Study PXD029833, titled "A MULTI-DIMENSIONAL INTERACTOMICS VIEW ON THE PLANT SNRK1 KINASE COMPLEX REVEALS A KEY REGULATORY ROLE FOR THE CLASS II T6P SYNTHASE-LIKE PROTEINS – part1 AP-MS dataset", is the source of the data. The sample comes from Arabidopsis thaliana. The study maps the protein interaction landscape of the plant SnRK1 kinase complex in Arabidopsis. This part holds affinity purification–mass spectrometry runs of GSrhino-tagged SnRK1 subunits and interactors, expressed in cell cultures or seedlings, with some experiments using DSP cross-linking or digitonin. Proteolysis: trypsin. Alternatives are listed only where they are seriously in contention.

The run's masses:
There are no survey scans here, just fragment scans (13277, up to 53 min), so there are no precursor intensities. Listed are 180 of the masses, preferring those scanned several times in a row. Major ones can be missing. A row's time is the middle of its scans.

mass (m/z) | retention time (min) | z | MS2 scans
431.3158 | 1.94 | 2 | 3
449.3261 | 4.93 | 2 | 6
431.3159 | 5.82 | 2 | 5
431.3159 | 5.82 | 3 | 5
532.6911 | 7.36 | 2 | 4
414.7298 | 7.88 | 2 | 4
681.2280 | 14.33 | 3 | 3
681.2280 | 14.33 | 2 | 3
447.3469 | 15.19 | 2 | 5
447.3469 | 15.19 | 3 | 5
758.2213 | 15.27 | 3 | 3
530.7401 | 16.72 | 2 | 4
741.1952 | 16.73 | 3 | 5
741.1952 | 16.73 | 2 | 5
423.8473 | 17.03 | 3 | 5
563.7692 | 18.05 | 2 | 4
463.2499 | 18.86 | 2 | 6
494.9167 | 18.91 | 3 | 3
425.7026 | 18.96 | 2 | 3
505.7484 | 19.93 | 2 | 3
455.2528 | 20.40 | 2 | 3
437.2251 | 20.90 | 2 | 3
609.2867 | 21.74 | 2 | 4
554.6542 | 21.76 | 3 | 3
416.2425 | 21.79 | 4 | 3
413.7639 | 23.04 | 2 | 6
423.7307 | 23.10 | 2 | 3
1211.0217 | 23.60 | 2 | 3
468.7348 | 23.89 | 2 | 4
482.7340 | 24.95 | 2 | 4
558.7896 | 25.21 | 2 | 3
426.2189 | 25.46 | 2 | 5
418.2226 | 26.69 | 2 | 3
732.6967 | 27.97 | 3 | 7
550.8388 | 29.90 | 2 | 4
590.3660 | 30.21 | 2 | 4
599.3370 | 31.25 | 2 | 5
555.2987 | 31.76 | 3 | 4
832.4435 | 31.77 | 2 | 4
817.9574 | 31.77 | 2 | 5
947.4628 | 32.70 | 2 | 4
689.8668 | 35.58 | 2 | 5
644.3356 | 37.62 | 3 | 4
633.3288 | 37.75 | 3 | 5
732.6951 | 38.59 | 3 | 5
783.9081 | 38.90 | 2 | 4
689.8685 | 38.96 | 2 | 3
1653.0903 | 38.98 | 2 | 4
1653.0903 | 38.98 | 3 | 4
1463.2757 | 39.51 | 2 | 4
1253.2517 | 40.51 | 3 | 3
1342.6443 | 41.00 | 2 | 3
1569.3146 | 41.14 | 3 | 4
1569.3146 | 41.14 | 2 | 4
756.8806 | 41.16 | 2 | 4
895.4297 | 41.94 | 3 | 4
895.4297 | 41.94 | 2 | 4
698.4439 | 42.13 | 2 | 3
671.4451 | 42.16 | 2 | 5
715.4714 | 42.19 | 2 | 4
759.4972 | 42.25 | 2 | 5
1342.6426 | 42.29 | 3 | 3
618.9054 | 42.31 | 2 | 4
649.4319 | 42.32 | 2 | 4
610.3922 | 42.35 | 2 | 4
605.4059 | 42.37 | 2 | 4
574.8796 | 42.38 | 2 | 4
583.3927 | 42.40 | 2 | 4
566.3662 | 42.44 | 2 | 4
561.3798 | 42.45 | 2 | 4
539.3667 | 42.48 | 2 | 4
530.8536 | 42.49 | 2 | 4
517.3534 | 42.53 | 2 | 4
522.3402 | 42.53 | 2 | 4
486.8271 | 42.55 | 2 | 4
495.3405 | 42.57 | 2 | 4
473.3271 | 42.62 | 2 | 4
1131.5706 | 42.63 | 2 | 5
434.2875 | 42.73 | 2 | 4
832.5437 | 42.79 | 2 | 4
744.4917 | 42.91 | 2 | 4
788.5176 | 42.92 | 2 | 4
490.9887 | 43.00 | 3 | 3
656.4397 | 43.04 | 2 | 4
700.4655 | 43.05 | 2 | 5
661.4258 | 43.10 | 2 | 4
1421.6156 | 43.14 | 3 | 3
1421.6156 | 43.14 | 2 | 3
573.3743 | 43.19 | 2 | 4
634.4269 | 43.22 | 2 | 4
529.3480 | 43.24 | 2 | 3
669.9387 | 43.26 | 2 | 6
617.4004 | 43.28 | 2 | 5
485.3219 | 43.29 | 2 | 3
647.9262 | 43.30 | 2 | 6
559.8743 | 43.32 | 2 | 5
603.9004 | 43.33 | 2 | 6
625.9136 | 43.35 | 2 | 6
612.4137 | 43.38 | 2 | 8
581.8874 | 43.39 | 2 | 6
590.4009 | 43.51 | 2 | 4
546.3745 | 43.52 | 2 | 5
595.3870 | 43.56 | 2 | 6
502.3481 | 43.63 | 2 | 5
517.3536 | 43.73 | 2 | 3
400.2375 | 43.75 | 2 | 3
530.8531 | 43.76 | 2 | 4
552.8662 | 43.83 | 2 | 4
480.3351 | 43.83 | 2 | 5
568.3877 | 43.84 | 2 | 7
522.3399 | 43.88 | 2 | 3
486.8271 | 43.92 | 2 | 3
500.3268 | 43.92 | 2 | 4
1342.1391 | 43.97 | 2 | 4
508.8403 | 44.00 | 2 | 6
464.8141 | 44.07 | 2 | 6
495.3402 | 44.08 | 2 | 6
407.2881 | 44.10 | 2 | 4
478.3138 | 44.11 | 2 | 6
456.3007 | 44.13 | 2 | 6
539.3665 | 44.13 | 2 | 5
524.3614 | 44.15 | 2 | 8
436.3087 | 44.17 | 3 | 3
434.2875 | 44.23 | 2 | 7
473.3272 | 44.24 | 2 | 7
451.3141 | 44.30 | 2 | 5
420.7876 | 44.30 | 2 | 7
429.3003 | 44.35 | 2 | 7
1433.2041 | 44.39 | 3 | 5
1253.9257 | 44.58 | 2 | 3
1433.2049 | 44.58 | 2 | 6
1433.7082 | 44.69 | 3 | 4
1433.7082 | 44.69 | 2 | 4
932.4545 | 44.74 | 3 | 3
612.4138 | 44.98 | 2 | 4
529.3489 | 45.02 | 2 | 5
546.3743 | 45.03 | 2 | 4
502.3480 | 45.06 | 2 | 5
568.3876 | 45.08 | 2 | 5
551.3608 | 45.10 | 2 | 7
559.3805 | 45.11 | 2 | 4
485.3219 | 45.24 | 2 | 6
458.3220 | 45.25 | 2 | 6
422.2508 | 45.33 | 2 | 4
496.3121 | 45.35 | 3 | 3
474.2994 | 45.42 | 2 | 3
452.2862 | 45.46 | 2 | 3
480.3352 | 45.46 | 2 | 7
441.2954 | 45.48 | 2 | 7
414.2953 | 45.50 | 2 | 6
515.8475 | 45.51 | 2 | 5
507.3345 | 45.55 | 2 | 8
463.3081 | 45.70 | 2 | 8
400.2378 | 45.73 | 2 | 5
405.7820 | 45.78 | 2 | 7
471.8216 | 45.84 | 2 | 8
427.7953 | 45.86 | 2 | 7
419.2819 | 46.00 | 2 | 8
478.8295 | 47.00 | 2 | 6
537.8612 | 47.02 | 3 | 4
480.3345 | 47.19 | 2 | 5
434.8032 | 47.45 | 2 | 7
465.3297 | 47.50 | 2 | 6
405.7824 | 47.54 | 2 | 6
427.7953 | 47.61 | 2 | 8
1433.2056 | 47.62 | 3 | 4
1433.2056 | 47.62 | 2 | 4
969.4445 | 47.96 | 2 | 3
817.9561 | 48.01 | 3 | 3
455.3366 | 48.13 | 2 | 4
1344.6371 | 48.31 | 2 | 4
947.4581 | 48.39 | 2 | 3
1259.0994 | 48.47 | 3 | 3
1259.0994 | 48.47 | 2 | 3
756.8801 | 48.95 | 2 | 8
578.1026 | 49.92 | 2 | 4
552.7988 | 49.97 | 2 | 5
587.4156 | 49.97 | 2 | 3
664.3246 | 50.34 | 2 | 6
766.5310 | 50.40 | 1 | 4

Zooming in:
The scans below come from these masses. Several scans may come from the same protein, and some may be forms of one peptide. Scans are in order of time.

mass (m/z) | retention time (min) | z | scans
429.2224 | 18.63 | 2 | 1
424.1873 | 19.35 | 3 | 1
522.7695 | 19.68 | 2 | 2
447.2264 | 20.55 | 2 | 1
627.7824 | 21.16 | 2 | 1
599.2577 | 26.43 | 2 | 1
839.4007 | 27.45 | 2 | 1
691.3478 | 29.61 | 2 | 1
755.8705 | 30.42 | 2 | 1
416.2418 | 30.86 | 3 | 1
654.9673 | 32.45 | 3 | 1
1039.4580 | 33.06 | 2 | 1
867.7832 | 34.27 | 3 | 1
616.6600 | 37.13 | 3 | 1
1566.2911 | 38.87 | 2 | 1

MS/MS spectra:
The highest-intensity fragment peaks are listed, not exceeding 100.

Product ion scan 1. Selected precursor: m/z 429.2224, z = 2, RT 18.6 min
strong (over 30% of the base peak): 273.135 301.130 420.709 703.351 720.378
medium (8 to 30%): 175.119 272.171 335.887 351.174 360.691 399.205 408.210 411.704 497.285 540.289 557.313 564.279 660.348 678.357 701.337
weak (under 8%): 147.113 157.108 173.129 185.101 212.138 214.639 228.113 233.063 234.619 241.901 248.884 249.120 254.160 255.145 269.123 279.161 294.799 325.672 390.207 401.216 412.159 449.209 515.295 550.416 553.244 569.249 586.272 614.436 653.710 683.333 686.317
Peptide call: RWGGEPR
Est. probability: 0.55
Lower-ranked matches: n/a
Protein: RING-H2 finger protein ATL43 (ATL43, Q5EAE9), if the peptide is right
Labelled peaks:
precursor-NH3²⁺	420.709
internal WGG	301.130
y6	701.337
y6²⁺	351.174
y2	272.171
y1	175.119
y2-NH3	255.145
y1-H2O	157.108
b5	586.272
b6	683.333
y3	401.216
y2-H2O	254.160
b5-NH3	569.249

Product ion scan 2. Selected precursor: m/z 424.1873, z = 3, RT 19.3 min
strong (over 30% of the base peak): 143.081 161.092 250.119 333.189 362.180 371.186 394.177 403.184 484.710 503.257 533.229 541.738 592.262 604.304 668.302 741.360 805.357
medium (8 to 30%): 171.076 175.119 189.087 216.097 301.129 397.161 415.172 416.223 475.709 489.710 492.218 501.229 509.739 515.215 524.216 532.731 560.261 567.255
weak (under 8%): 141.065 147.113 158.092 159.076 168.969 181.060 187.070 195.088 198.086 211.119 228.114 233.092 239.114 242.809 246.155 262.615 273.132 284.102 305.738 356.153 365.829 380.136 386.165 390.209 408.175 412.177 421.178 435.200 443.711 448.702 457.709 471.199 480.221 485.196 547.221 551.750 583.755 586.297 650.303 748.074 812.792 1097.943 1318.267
Peptide call: STNYHTSM[+15.9949]SAR
Est. probability: 0.99
Lower-ranked matches: n/a
Protein: SUPPRESSOR-OF-WHITE-APRICOT/SURP RNA-binding domain containing protein 1 (SWAP1, O49570)
Labelled peaks:
y6-CH4SO	604.304
y9²⁺	541.738
y7²⁺	403.184
y6	668.302
y7-H2O²⁺	394.177
y7-CH4SO	741.360
y7-CH4SO²⁺	371.186
y7	805.357
a2	161.092
y10²⁺	592.262
y5-CH4SO	503.257
y8²⁺	484.710
y3	333.189
y9-NH3²⁺	533.229
b2	189.087
y5	567.255
internal YH	301.129
y9-CH4SO²⁺	509.739
y10-CH4SO²⁺	560.261
y1	175.119
y9-H2O²⁺	532.731
y8-H2O²⁺	475.709
internal NYH	415.172
internal TN	216.097
y4-CH4SO	416.223
b2-H2O	171.076
y10-NH3²⁺	583.755
y1-NH3	158.092
y2	246.155
internal HT	239.114
internal YH-CO	273.132
y4	480.221
internal SA-H2O	141.065
internal SA	159.076
internal TN-H2O	198.086
internal HT-CO	211.119

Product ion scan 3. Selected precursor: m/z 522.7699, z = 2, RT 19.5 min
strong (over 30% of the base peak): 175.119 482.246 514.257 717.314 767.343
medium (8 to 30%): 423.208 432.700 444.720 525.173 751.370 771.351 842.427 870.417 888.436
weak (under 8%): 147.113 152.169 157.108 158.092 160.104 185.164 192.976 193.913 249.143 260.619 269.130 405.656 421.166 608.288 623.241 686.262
Peptide call: RHENAYVR
Est. probability: 0.99
Lower-ranked matches: n/a
Protein: Stearoyl-[acyl-carrier-protein] 9-desaturase 6, chloroplastic (S-ACP-DES6, Q84VY3)
Labelled peaks:
precursor-NH3²⁺	514.257
y1	175.119
y7	888.436
b6	771.351
b3	423.208
a7	842.427
y6	751.370
y7²⁺	444.720
b7	870.417
b5	608.288
y1-NH3	158.092
b4²⁺	269.130
y1-H2O	157.108
b4-NH3²⁺	260.619

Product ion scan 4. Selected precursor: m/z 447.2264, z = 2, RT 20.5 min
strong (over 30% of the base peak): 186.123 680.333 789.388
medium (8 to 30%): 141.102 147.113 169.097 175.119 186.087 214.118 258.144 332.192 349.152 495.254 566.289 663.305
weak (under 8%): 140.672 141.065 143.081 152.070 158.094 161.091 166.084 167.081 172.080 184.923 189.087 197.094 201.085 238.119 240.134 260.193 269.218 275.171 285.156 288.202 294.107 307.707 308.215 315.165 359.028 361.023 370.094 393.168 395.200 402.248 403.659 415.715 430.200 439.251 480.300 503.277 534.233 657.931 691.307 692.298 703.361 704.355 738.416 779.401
Peptide call: NVNAYGQK
Est. probability: 0.99
Lower-ranked matches: n/a
Protein: Similarity to unknown protein (Q9FGX7)
Labelled peaks:
y6	680.333
a2	186.123
y3	332.192
y4	495.254
y6-NH3	663.305
y5	566.289
y2-NH3	258.144
y1	147.113
b2	214.118
internal NA	186.087
y3-NH3	315.165
y7	779.401
internal VNA	285.156
y2	275.171
b2-NH3	197.094

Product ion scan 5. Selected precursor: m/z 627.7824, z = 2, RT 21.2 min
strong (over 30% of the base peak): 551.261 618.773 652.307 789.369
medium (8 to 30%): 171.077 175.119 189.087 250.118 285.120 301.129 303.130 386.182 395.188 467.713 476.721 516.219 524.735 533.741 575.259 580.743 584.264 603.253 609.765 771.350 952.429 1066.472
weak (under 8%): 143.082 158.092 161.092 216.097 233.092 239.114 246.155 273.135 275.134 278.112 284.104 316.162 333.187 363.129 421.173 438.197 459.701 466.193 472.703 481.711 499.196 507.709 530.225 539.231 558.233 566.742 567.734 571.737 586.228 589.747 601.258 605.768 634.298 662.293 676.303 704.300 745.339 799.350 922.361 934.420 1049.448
Compared with scan 2, the neutral mass is about 15.99 Da lighter. Shared peaks include that scan's b2, y1, y2 and y3. Shifted by that mass, divided by the ion's charge: scan 2's y5 to 551.261, y6 to 652.307, y7 to 789.369, y7²⁺ to 395.188, y8²⁺ to 476.721.
Peptide call: STNYHTSMSAR
Est. probability: 0.99
Lower-ranked matches: n/a
Protein: SUPPRESSOR-OF-WHITE-APRICOT/SURP RNA-binding domain containing protein 1 (SWAP1, O49570)
Labelled peaks:
y6	652.307
y7	789.369
precursor-H2O²⁺	618.773
y5	551.261
y7²⁺	395.188
y7-H2O²⁺	386.182
y8	952.429
y9	1066.472
y9²⁺	533.741
y10-H2O²⁺	575.259
y8²⁺	476.721
b3	303.130
y7-H2O	771.350
y10²⁺	584.264
b5	603.253
b3-H2O	285.120
y1	175.119
y9-H2O²⁺	524.735
y8-H2O²⁺	467.713
b2	189.087
internal YH	301.129
internal NY-CO	250.118
internal TNYH	516.219
b2-H2O	171.077
a4	438.197
b4	466.193
y3	333.187
y6-H2O	634.298
a2	161.092
b6	704.300
internal HT	239.114
a3	275.134
internal TN	216.097
y1-NH3	158.092
y8-H2O	934.420
y3-NH3	316.162
y9-NH3	1049.448
b5-NH3	586.228
internal YH-CO	273.135
y2	246.155
internal NY	278.112
a6	676.303

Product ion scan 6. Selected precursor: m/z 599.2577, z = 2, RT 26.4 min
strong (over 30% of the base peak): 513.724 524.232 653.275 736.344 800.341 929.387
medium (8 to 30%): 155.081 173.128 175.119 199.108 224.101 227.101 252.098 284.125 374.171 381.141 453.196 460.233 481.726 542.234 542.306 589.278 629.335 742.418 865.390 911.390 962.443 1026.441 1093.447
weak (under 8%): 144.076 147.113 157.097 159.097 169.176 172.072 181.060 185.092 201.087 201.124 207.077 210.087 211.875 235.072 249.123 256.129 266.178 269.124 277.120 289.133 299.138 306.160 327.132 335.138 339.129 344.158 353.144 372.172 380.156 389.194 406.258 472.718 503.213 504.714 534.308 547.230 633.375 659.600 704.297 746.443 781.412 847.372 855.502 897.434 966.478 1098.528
Peptide call: NGPEFEAM[+15.9949]MR
Est. probability: 0.98
Lower-ranked matches: n/a
Protein: SUPPRESSOR-OF-WHITE-APRICOT/SURP RNA-binding domain containing protein 1 (SWAP1, O49570)
Labelled peaks:
y6	800.341
y8²⁺	513.724
y5	653.275
y6-CH4SO	736.344
y7	929.387
y4	524.232
y5-CH4SO	589.278
internal PE	227.101
b3-NH3	252.098
internal PE-CO	199.108
y4-CH4SO	460.233
y8	1026.441
y8-CH4SO	962.443
y7-CH4SO	865.390
y1	175.119
b4-NH3	381.141
internal GPE	284.125
y3	453.196
y9²⁺	542.234
internal GP	155.081
y8-CH4SO²⁺	481.726
internal PEF	374.171
b2	172.072
y8-H2O²⁺	504.714
b4-H2O	380.156
internal PEFE	503.213
y2	306.160
a2	144.076
b3	269.124
internal EF	277.120
internal EF-CO	249.123
y2-NH3	289.133
internal EA	201.087

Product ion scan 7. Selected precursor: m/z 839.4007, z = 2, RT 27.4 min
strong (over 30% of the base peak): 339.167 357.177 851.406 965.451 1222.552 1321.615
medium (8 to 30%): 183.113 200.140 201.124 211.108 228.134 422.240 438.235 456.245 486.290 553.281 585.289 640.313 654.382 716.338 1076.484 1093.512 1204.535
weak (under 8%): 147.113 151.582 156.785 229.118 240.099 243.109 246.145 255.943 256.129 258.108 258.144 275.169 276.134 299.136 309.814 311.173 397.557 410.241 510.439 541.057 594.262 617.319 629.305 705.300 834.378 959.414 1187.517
Peptide call: EVQVEQNPNSMFQK
Est. probability: 0.99
Lower-ranked matches: n/a
Protein: Protein MODIFIER OF SNC1 1 (MOS1, Q9SB63)
Labelled peaks:
y7	851.406
y10	1222.552
b3	357.177
b3-H2O	339.167
y8	965.451
y11	1321.615
y9	1093.512
y9-NH3	1076.484
a2	201.124
b2-H2O	211.108
y12-H2O²⁺	716.338
internal VQ	228.134
b4-H2O	438.235
y5	640.313
y10-H2O	1204.535
b4	456.245
y4	553.281
internal VQ-CO	200.140
b5	585.289
y3	422.240
y2-NH3	258.144
b2	229.118
y7-NH3	834.378
internal PNSMFQ	705.300
internal QN	243.109
y2	275.169
internal EQ	258.108
y1	147.113
internal EQ-H2O	240.099
internal PNS	299.136
internal FQ	276.134

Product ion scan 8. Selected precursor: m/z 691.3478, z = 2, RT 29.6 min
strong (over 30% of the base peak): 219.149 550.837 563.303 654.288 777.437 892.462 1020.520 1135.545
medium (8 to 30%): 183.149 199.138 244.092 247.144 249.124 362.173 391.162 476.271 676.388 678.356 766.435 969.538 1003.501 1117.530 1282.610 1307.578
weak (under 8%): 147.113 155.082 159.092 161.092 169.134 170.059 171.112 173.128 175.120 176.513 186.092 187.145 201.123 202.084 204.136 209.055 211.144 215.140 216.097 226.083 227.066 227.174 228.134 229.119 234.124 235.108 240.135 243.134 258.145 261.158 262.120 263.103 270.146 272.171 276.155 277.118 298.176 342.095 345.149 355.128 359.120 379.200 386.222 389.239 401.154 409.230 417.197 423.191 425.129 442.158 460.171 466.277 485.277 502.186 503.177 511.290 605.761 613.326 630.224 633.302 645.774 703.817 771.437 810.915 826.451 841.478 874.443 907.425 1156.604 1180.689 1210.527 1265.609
Peptide call: VFDQDTISSLEK
Est. probability: 0.99
Lower-ranked matches: n/a
Protein: SUPPRESSOR-OF-WHITE-APRICOT/SURP RNA-binding domain containing protein 1 (SWAP1, O49570)
Labelled peaks:
y10	1135.545
a2	219.149
y8	892.462
y5	563.303
y9	1020.520
y7	777.437
y11	1282.610
b2	247.144
y9-NH3	1003.501
y6	676.388
y10-H2O	1117.530
internal DQ	244.092
internal FDQ	391.162
y4	476.271
b3	362.173
internal FD	263.103
internal DQD	359.120
y1	147.113
y3	389.239
internal IS-CO	173.128
y2-H2O	258.145
y2	276.155
internal DTIS	417.197
internal FD-CO	235.108
y11-NH3²⁺	633.302
internal IS	201.123
internal LE	243.134
internal TI	215.140
internal TI-CO	187.145
internal DQ-CO	216.097

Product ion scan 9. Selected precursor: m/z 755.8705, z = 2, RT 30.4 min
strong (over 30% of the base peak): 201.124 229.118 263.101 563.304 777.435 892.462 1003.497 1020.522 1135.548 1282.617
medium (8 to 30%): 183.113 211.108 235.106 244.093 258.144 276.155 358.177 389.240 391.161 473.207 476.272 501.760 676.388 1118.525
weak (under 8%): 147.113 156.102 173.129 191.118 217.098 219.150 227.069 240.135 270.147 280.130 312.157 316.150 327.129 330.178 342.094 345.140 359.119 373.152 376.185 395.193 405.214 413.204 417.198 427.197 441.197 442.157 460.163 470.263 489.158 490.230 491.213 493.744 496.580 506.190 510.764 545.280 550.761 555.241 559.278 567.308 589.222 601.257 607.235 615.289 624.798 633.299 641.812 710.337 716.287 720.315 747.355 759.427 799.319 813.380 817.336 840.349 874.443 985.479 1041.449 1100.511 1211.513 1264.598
Compared with scan 8, the neutral mass is about 129.05 Da heavier. Shared peaks include that scan's y4, y5, y6, y7, y8, y9, y10 and y11. Shifted by that mass: scan 8's b2 to 376.185 (b3 here), b3 to 491.213 (b4 here).
Peptide call: EVFDQDTISSLEK
Est. probability: 0.99
Lower-ranked matches: n/a
Protein: SUPPRESSOR-OF-WHITE-APRICOT/SURP RNA-binding domain containing protein 1 (SWAP1, O49570)
Labelled peaks:
y11	1282.617
a2	201.124
y10	1135.548
y8	892.462
y5	563.304
y9	1020.522
y7	777.435
b2	229.118
y9-NH3	1003.497
internal FD	263.101
y6	676.388
y4	476.272
y9-H2O²⁺	501.760
y10-NH3	1118.525
b2-H2O	211.108
y2	276.155
internal FDQ	391.161
internal FD-CO	235.106
b3-H2O	358.177
internal DQ	244.093
b4-H2O	473.207
y2-H2O	258.144
y3	389.240
y11²⁺	641.812
internal FDQD	506.190
y8-H2O	874.443
y1	147.113
y11-NH3²⁺	633.299
y11-H2O	1264.598
b4	491.213
internal DTIS	417.198
internal DQD	359.119
y9²⁺	510.764
b7-H2O	817.336
y7-H2O	759.427
internal VFDQ	490.230
internal QDT	345.140
b5-H2O	601.257
internal QDT-H2O	327.129
y10-H2O²⁺	559.278
b3	376.185
b6-H2O	716.287
precursor-NH3²⁺	747.355

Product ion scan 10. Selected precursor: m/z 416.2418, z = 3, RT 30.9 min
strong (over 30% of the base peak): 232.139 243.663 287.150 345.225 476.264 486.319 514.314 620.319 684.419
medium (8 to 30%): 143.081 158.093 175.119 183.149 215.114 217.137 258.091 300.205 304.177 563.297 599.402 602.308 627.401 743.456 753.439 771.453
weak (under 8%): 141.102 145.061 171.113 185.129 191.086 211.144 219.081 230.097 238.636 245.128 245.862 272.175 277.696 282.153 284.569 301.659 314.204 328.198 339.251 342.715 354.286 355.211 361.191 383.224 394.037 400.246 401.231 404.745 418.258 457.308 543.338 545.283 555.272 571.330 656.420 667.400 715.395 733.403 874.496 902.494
Peptide call: FRPILGSMLGR
Est. probability: 0.99
Lower-ranked matches: n/a
Protein: SUPPRESSOR-OF-WHITE-APRICOT/SURP RNA-binding domain containing protein 1 (SWAP1, O49570)
Labelled peaks:
y6	620.319
b4	514.314
y3	345.225
a4	486.319
y4	476.264
y2	232.139
b6	684.419
b2-NH3	287.150
y5	563.297
y6-H2O	602.308
b7	771.453
b2	304.177
b5	627.401
a5	599.402
y1	175.119
b7-H2O	753.439
y2-NH3	215.114
internal PI-CO	183.149
y1-NH3	158.093
a7	743.456
internal SM-CO	191.086
y3-NH3	328.198
y7	733.403
a8	874.496
y6-H2O²⁺	301.659
y7-H2O	715.395
b6²⁺	342.715
internal SM	219.081
y5²⁺	282.153
b5²⁺	314.204
b8	902.494
y4²⁺	238.636
y5-H2O	545.283
b3	401.231
internal PI	211.144
internal GS	145.061
internal LG	171.113
b6-NH3	667.400
b3-H2O	383.224

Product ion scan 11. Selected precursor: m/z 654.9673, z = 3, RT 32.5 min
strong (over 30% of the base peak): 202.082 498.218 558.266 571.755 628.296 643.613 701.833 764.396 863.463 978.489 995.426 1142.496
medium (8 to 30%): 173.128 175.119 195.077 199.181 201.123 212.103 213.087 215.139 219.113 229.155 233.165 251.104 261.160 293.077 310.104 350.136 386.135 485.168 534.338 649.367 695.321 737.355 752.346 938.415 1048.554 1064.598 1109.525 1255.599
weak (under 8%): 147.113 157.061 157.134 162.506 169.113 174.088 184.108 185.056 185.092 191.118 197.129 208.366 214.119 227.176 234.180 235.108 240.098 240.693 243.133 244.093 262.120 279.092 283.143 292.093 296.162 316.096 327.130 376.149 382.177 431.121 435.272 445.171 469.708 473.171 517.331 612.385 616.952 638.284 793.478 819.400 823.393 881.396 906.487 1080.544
Peptide call: NPDYAFLFGGEGHGYYR
Est. probability: 0.99
Lower-ranked matches: n/a
Protein: SUPPRESSOR-OF-WHITE-APRICOT/SURP RNA-binding domain containing protein 1 (SWAP1, O49570)
Labelled peaks:
y10²⁺	571.755
y9	995.426
y10	1142.496
y9²⁺	498.218
y12²⁺	701.833
y11²⁺	628.296
y4	558.266
y6	752.346
internal FL-CO	233.165
y11	1255.599
y8	938.415
y13²⁺	737.355
b2-NH3	195.077
internal FL	261.160
b2	212.103
internal AF	219.113
y1	175.119
internal PD	213.087
b3-NH3	310.104
internal DYA	350.136
y5	695.321
a2	184.108
y8²⁺	469.708
y7	881.396
internal PDY	376.149
internal YA	235.108
b4-NH3	473.171
y16³⁺	616.952
internal YAF	382.177
internal GGE	244.093
internal PD-CO	185.092
internal AF-CO	191.118
internal FGG	262.120
b3	327.130

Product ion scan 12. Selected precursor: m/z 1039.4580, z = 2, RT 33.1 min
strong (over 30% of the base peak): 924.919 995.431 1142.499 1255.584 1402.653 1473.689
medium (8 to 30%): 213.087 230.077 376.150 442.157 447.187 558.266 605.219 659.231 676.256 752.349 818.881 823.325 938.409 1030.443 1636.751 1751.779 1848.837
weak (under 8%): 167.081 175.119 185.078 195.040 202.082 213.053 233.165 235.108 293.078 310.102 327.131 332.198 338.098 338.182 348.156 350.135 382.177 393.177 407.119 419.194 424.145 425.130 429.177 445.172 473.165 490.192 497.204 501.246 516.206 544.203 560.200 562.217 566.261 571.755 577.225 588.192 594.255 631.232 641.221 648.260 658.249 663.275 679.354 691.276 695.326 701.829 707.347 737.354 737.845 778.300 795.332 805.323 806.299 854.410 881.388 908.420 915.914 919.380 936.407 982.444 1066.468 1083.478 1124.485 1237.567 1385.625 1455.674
Against scan 11, the neutral mass is about 115.02 Da heavier. Recurring here: scan 11's y7, y8, y9, y10, y10²⁺, y11, y12²⁺ and y13²⁺. Moved by the same mass: scan 11's b2 to 327.131 (b3 here), b3 to 442.157 (b4 here).
Peptide call: DNPDYAFLFGGEGHGYYR
Est. probability: 0.98
Lower-ranked matches: n/a
Protein: SUPPRESSOR-OF-WHITE-APRICOT/SURP RNA-binding domain containing protein 1 (SWAP1, O49570)
Labelled peaks:
y10	1142.499
y12	1402.653
y9	995.431
y11	1255.584
y13	1473.689
y16²⁺	924.919
y14	1636.751
y6	752.349
b6	676.256
y8	938.409
b2	230.077
internal PDY	376.150
b4	442.157
internal PD	213.087
internal PDYA	447.187
y4	558.266
b6-NH3	659.231
b7	823.325
y15	1751.779
b5	605.219
y14²⁺	818.881
precursor-H2O²⁺	1030.443
y16	1848.837
internal PDYAF	594.255
b5-NH3	588.192
b8	936.407
b4-NH3	425.130
b7-NH3	806.299
y16-H2O²⁺	915.914
y5	695.326
y2	338.182
y7	881.388
y1	175.119
y12²⁺	701.829
y10-H2O	1124.485
a5	577.225
b8-NH3	919.380
b9	1083.478
y12-NH3	1385.625
y3	501.246
y10²⁺	571.755
y11-H2O	1237.567
internal YAF	382.177
b3-NH3	310.102
b6-H2O	658.249
b3	327.131
y13-H2O	1455.674
b2-NH3	213.053
b4-H2O	424.145
y13²⁺	737.354
internal NPDY	490.192
a7	795.332
internal YA	235.108
a6	648.260
internal DYAF	497.204
internal DYA	350.135
a2	202.082
internal AFL	332.198

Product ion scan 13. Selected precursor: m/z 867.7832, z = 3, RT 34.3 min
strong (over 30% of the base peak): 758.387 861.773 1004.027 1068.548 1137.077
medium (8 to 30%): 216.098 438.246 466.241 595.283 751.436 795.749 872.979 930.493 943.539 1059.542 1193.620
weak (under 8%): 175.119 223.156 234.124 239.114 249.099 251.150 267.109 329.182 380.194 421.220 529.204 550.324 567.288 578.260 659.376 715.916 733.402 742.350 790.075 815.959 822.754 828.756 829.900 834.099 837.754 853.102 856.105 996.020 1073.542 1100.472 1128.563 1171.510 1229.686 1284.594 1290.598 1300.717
Peptide call: TNLHEFDNEALAFRPILGSMLGR
Est. probability: 0.99
Lower-ranked matches: n/a
Protein: SUPPRESSOR-OF-WHITE-APRICOT/SURP RNA-binding domain containing protein 1 (SWAP1, O49570)
Labelled peaks:
y19²⁺	1068.548
y18²⁺	1004.027
y20³⁺	758.387
y20²⁺	1137.077
precursor-H2O³⁺	861.773
y16²⁺	872.979
y17²⁺	930.493
b2	216.098
b4	466.241
b5	595.283
y14²⁺	751.436
y19-H2O²⁺	1059.542
y21²⁺	1193.620
a4	438.246
y9	943.539
y22³⁺	834.099
internal HE	267.109
y12²⁺	659.376
y20-NH3²⁺	1128.563
internal LH	251.150
y15²⁺	815.959
y12-NH3	1300.717
b14²⁺	829.900
b3	329.182
b6	742.350
y13²⁺	715.916
a5	567.288
y11-NH3	1229.686
internal LHE	380.194
b9	1100.472
b10	1171.510
y1	175.119
internal LH-CO	223.156
b11	1284.594
internal HE-CO	239.114
b5-NH3	578.260
internal HE-H2O	249.099
y10²⁺	550.324
y7	733.402
internal HEFD	529.204

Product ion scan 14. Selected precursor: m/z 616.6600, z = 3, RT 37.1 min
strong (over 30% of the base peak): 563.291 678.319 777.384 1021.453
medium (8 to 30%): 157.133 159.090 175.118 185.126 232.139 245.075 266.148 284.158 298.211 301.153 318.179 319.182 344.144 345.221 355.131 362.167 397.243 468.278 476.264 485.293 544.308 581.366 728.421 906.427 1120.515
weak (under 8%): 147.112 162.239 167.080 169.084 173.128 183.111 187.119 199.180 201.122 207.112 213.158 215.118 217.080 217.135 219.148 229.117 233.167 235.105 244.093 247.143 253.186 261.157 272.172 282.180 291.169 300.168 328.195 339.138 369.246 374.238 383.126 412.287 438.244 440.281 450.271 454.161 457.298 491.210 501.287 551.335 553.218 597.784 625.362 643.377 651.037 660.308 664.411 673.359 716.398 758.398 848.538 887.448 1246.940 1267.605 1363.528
Peptide call: IAPSVIFVDEVDSMLGR
Est. probability: 0.99
Lower-ranked matches: n/a
Protein: hypothetical protein (AT9943_LOCUS170, A0A7G2DS10)
Labelled peaks:
y6	678.319
y9	1021.453
y5	563.291
y7	777.384
b2	185.126
internal PSV	284.158
internal DE	245.075
y3	345.221
internal PSVI	397.243
b6	581.366
y4	476.264
internal PSV-H2O	266.148
y8	906.427
internal PSVIF	544.308
y2	232.139
a2	157.133
b5	468.278
y10	1120.515
b7	728.421
internal VDE	344.144
internal FVD	362.167
y1	175.118
internal FV-CO	219.148
internal DE-CO	217.080
b5-H2O	450.271
y11	1267.605
internal PSVIFV	643.377
internal EV-CO	201.122
y6-H2O	660.308
internal FV	247.143
internal FVDE	491.210
internal VI	213.158
internal EV	229.117
b3	282.180
y3-NH3	328.195
a5	440.281
internal IF	261.157

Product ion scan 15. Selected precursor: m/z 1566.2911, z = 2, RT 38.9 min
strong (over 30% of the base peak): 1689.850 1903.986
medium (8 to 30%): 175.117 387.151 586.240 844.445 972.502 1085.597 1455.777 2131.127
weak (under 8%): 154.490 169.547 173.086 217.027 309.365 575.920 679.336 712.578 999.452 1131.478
Peptide call: AQQEEIGDGANLTISFAGELLQNAEELIR picked at isotope +2
Est. probability: 0.85
Lower-ranked matches: n/a
Protein: T-complex protein 1 subunit theta (CCT8, Q94K05)
Labelled peaks:
y15	1689.850
y17	1903.986
y8	972.502
y13	1455.777
y19	2131.127
y7	844.445
y9	1085.597
y1	175.117
b5	586.240
internal QEE	387.151
b10	999.452

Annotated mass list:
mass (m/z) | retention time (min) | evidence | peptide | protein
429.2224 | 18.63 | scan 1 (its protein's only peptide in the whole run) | RWGGEPR (uncertain) | ATL43, if the peptide is right (rests on one peptide)
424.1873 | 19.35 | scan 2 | STNYHTSM[+15.9949]SAR | SWAP1
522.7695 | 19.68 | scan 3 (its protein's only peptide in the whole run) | RHENAYVR | S-ACP-DES6 (rests on one peptide)
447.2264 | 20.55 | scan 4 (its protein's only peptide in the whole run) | NVNAYGQK | Similarity to unknown protein (Q9FGX7) (rests on one peptide)
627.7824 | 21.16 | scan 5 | STNYHTSMSAR | SWAP1
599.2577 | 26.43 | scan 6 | NGPEFEAM[+15.9949]MR | SWAP1
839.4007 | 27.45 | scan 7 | EVQVEQNPNSMFQK | MOS1
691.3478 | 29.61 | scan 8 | VFDQDTISSLEK | SWAP1
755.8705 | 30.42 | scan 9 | EVFDQDTISSLEK | SWAP1
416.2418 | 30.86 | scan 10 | FRPILGSMLGR | SWAP1
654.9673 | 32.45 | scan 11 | NPDYAFLFGGEGHGYYR | SWAP1
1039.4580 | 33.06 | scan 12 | DNPDYAFLFGGEGHGYYR | SWAP1
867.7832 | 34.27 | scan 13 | TNLHEFDNEALAFRPILGSMLGR | SWAP1
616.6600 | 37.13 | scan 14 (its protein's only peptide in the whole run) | IAPSVIFVDEVDSMLGR | hypothetical protein (A0A7G2DS10) (rests on one peptide)
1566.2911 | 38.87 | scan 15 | AQQEEIGDGANLTISFAGELLQNAEELIR picked at isotope +2 | CCT8

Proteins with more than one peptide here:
- Scans 2, 5, 6, 8, 9, 10, 11, 12 and 13: 8 peptides of SUPPRESSOR-OF-WHITE-APRICOT/SURP RNA-binding domain containing protein 1 (SWAP1, O49570). These scans cover residues 140-149, 154-171, 342-364, 390-402 and 636-646 of its 650 residues.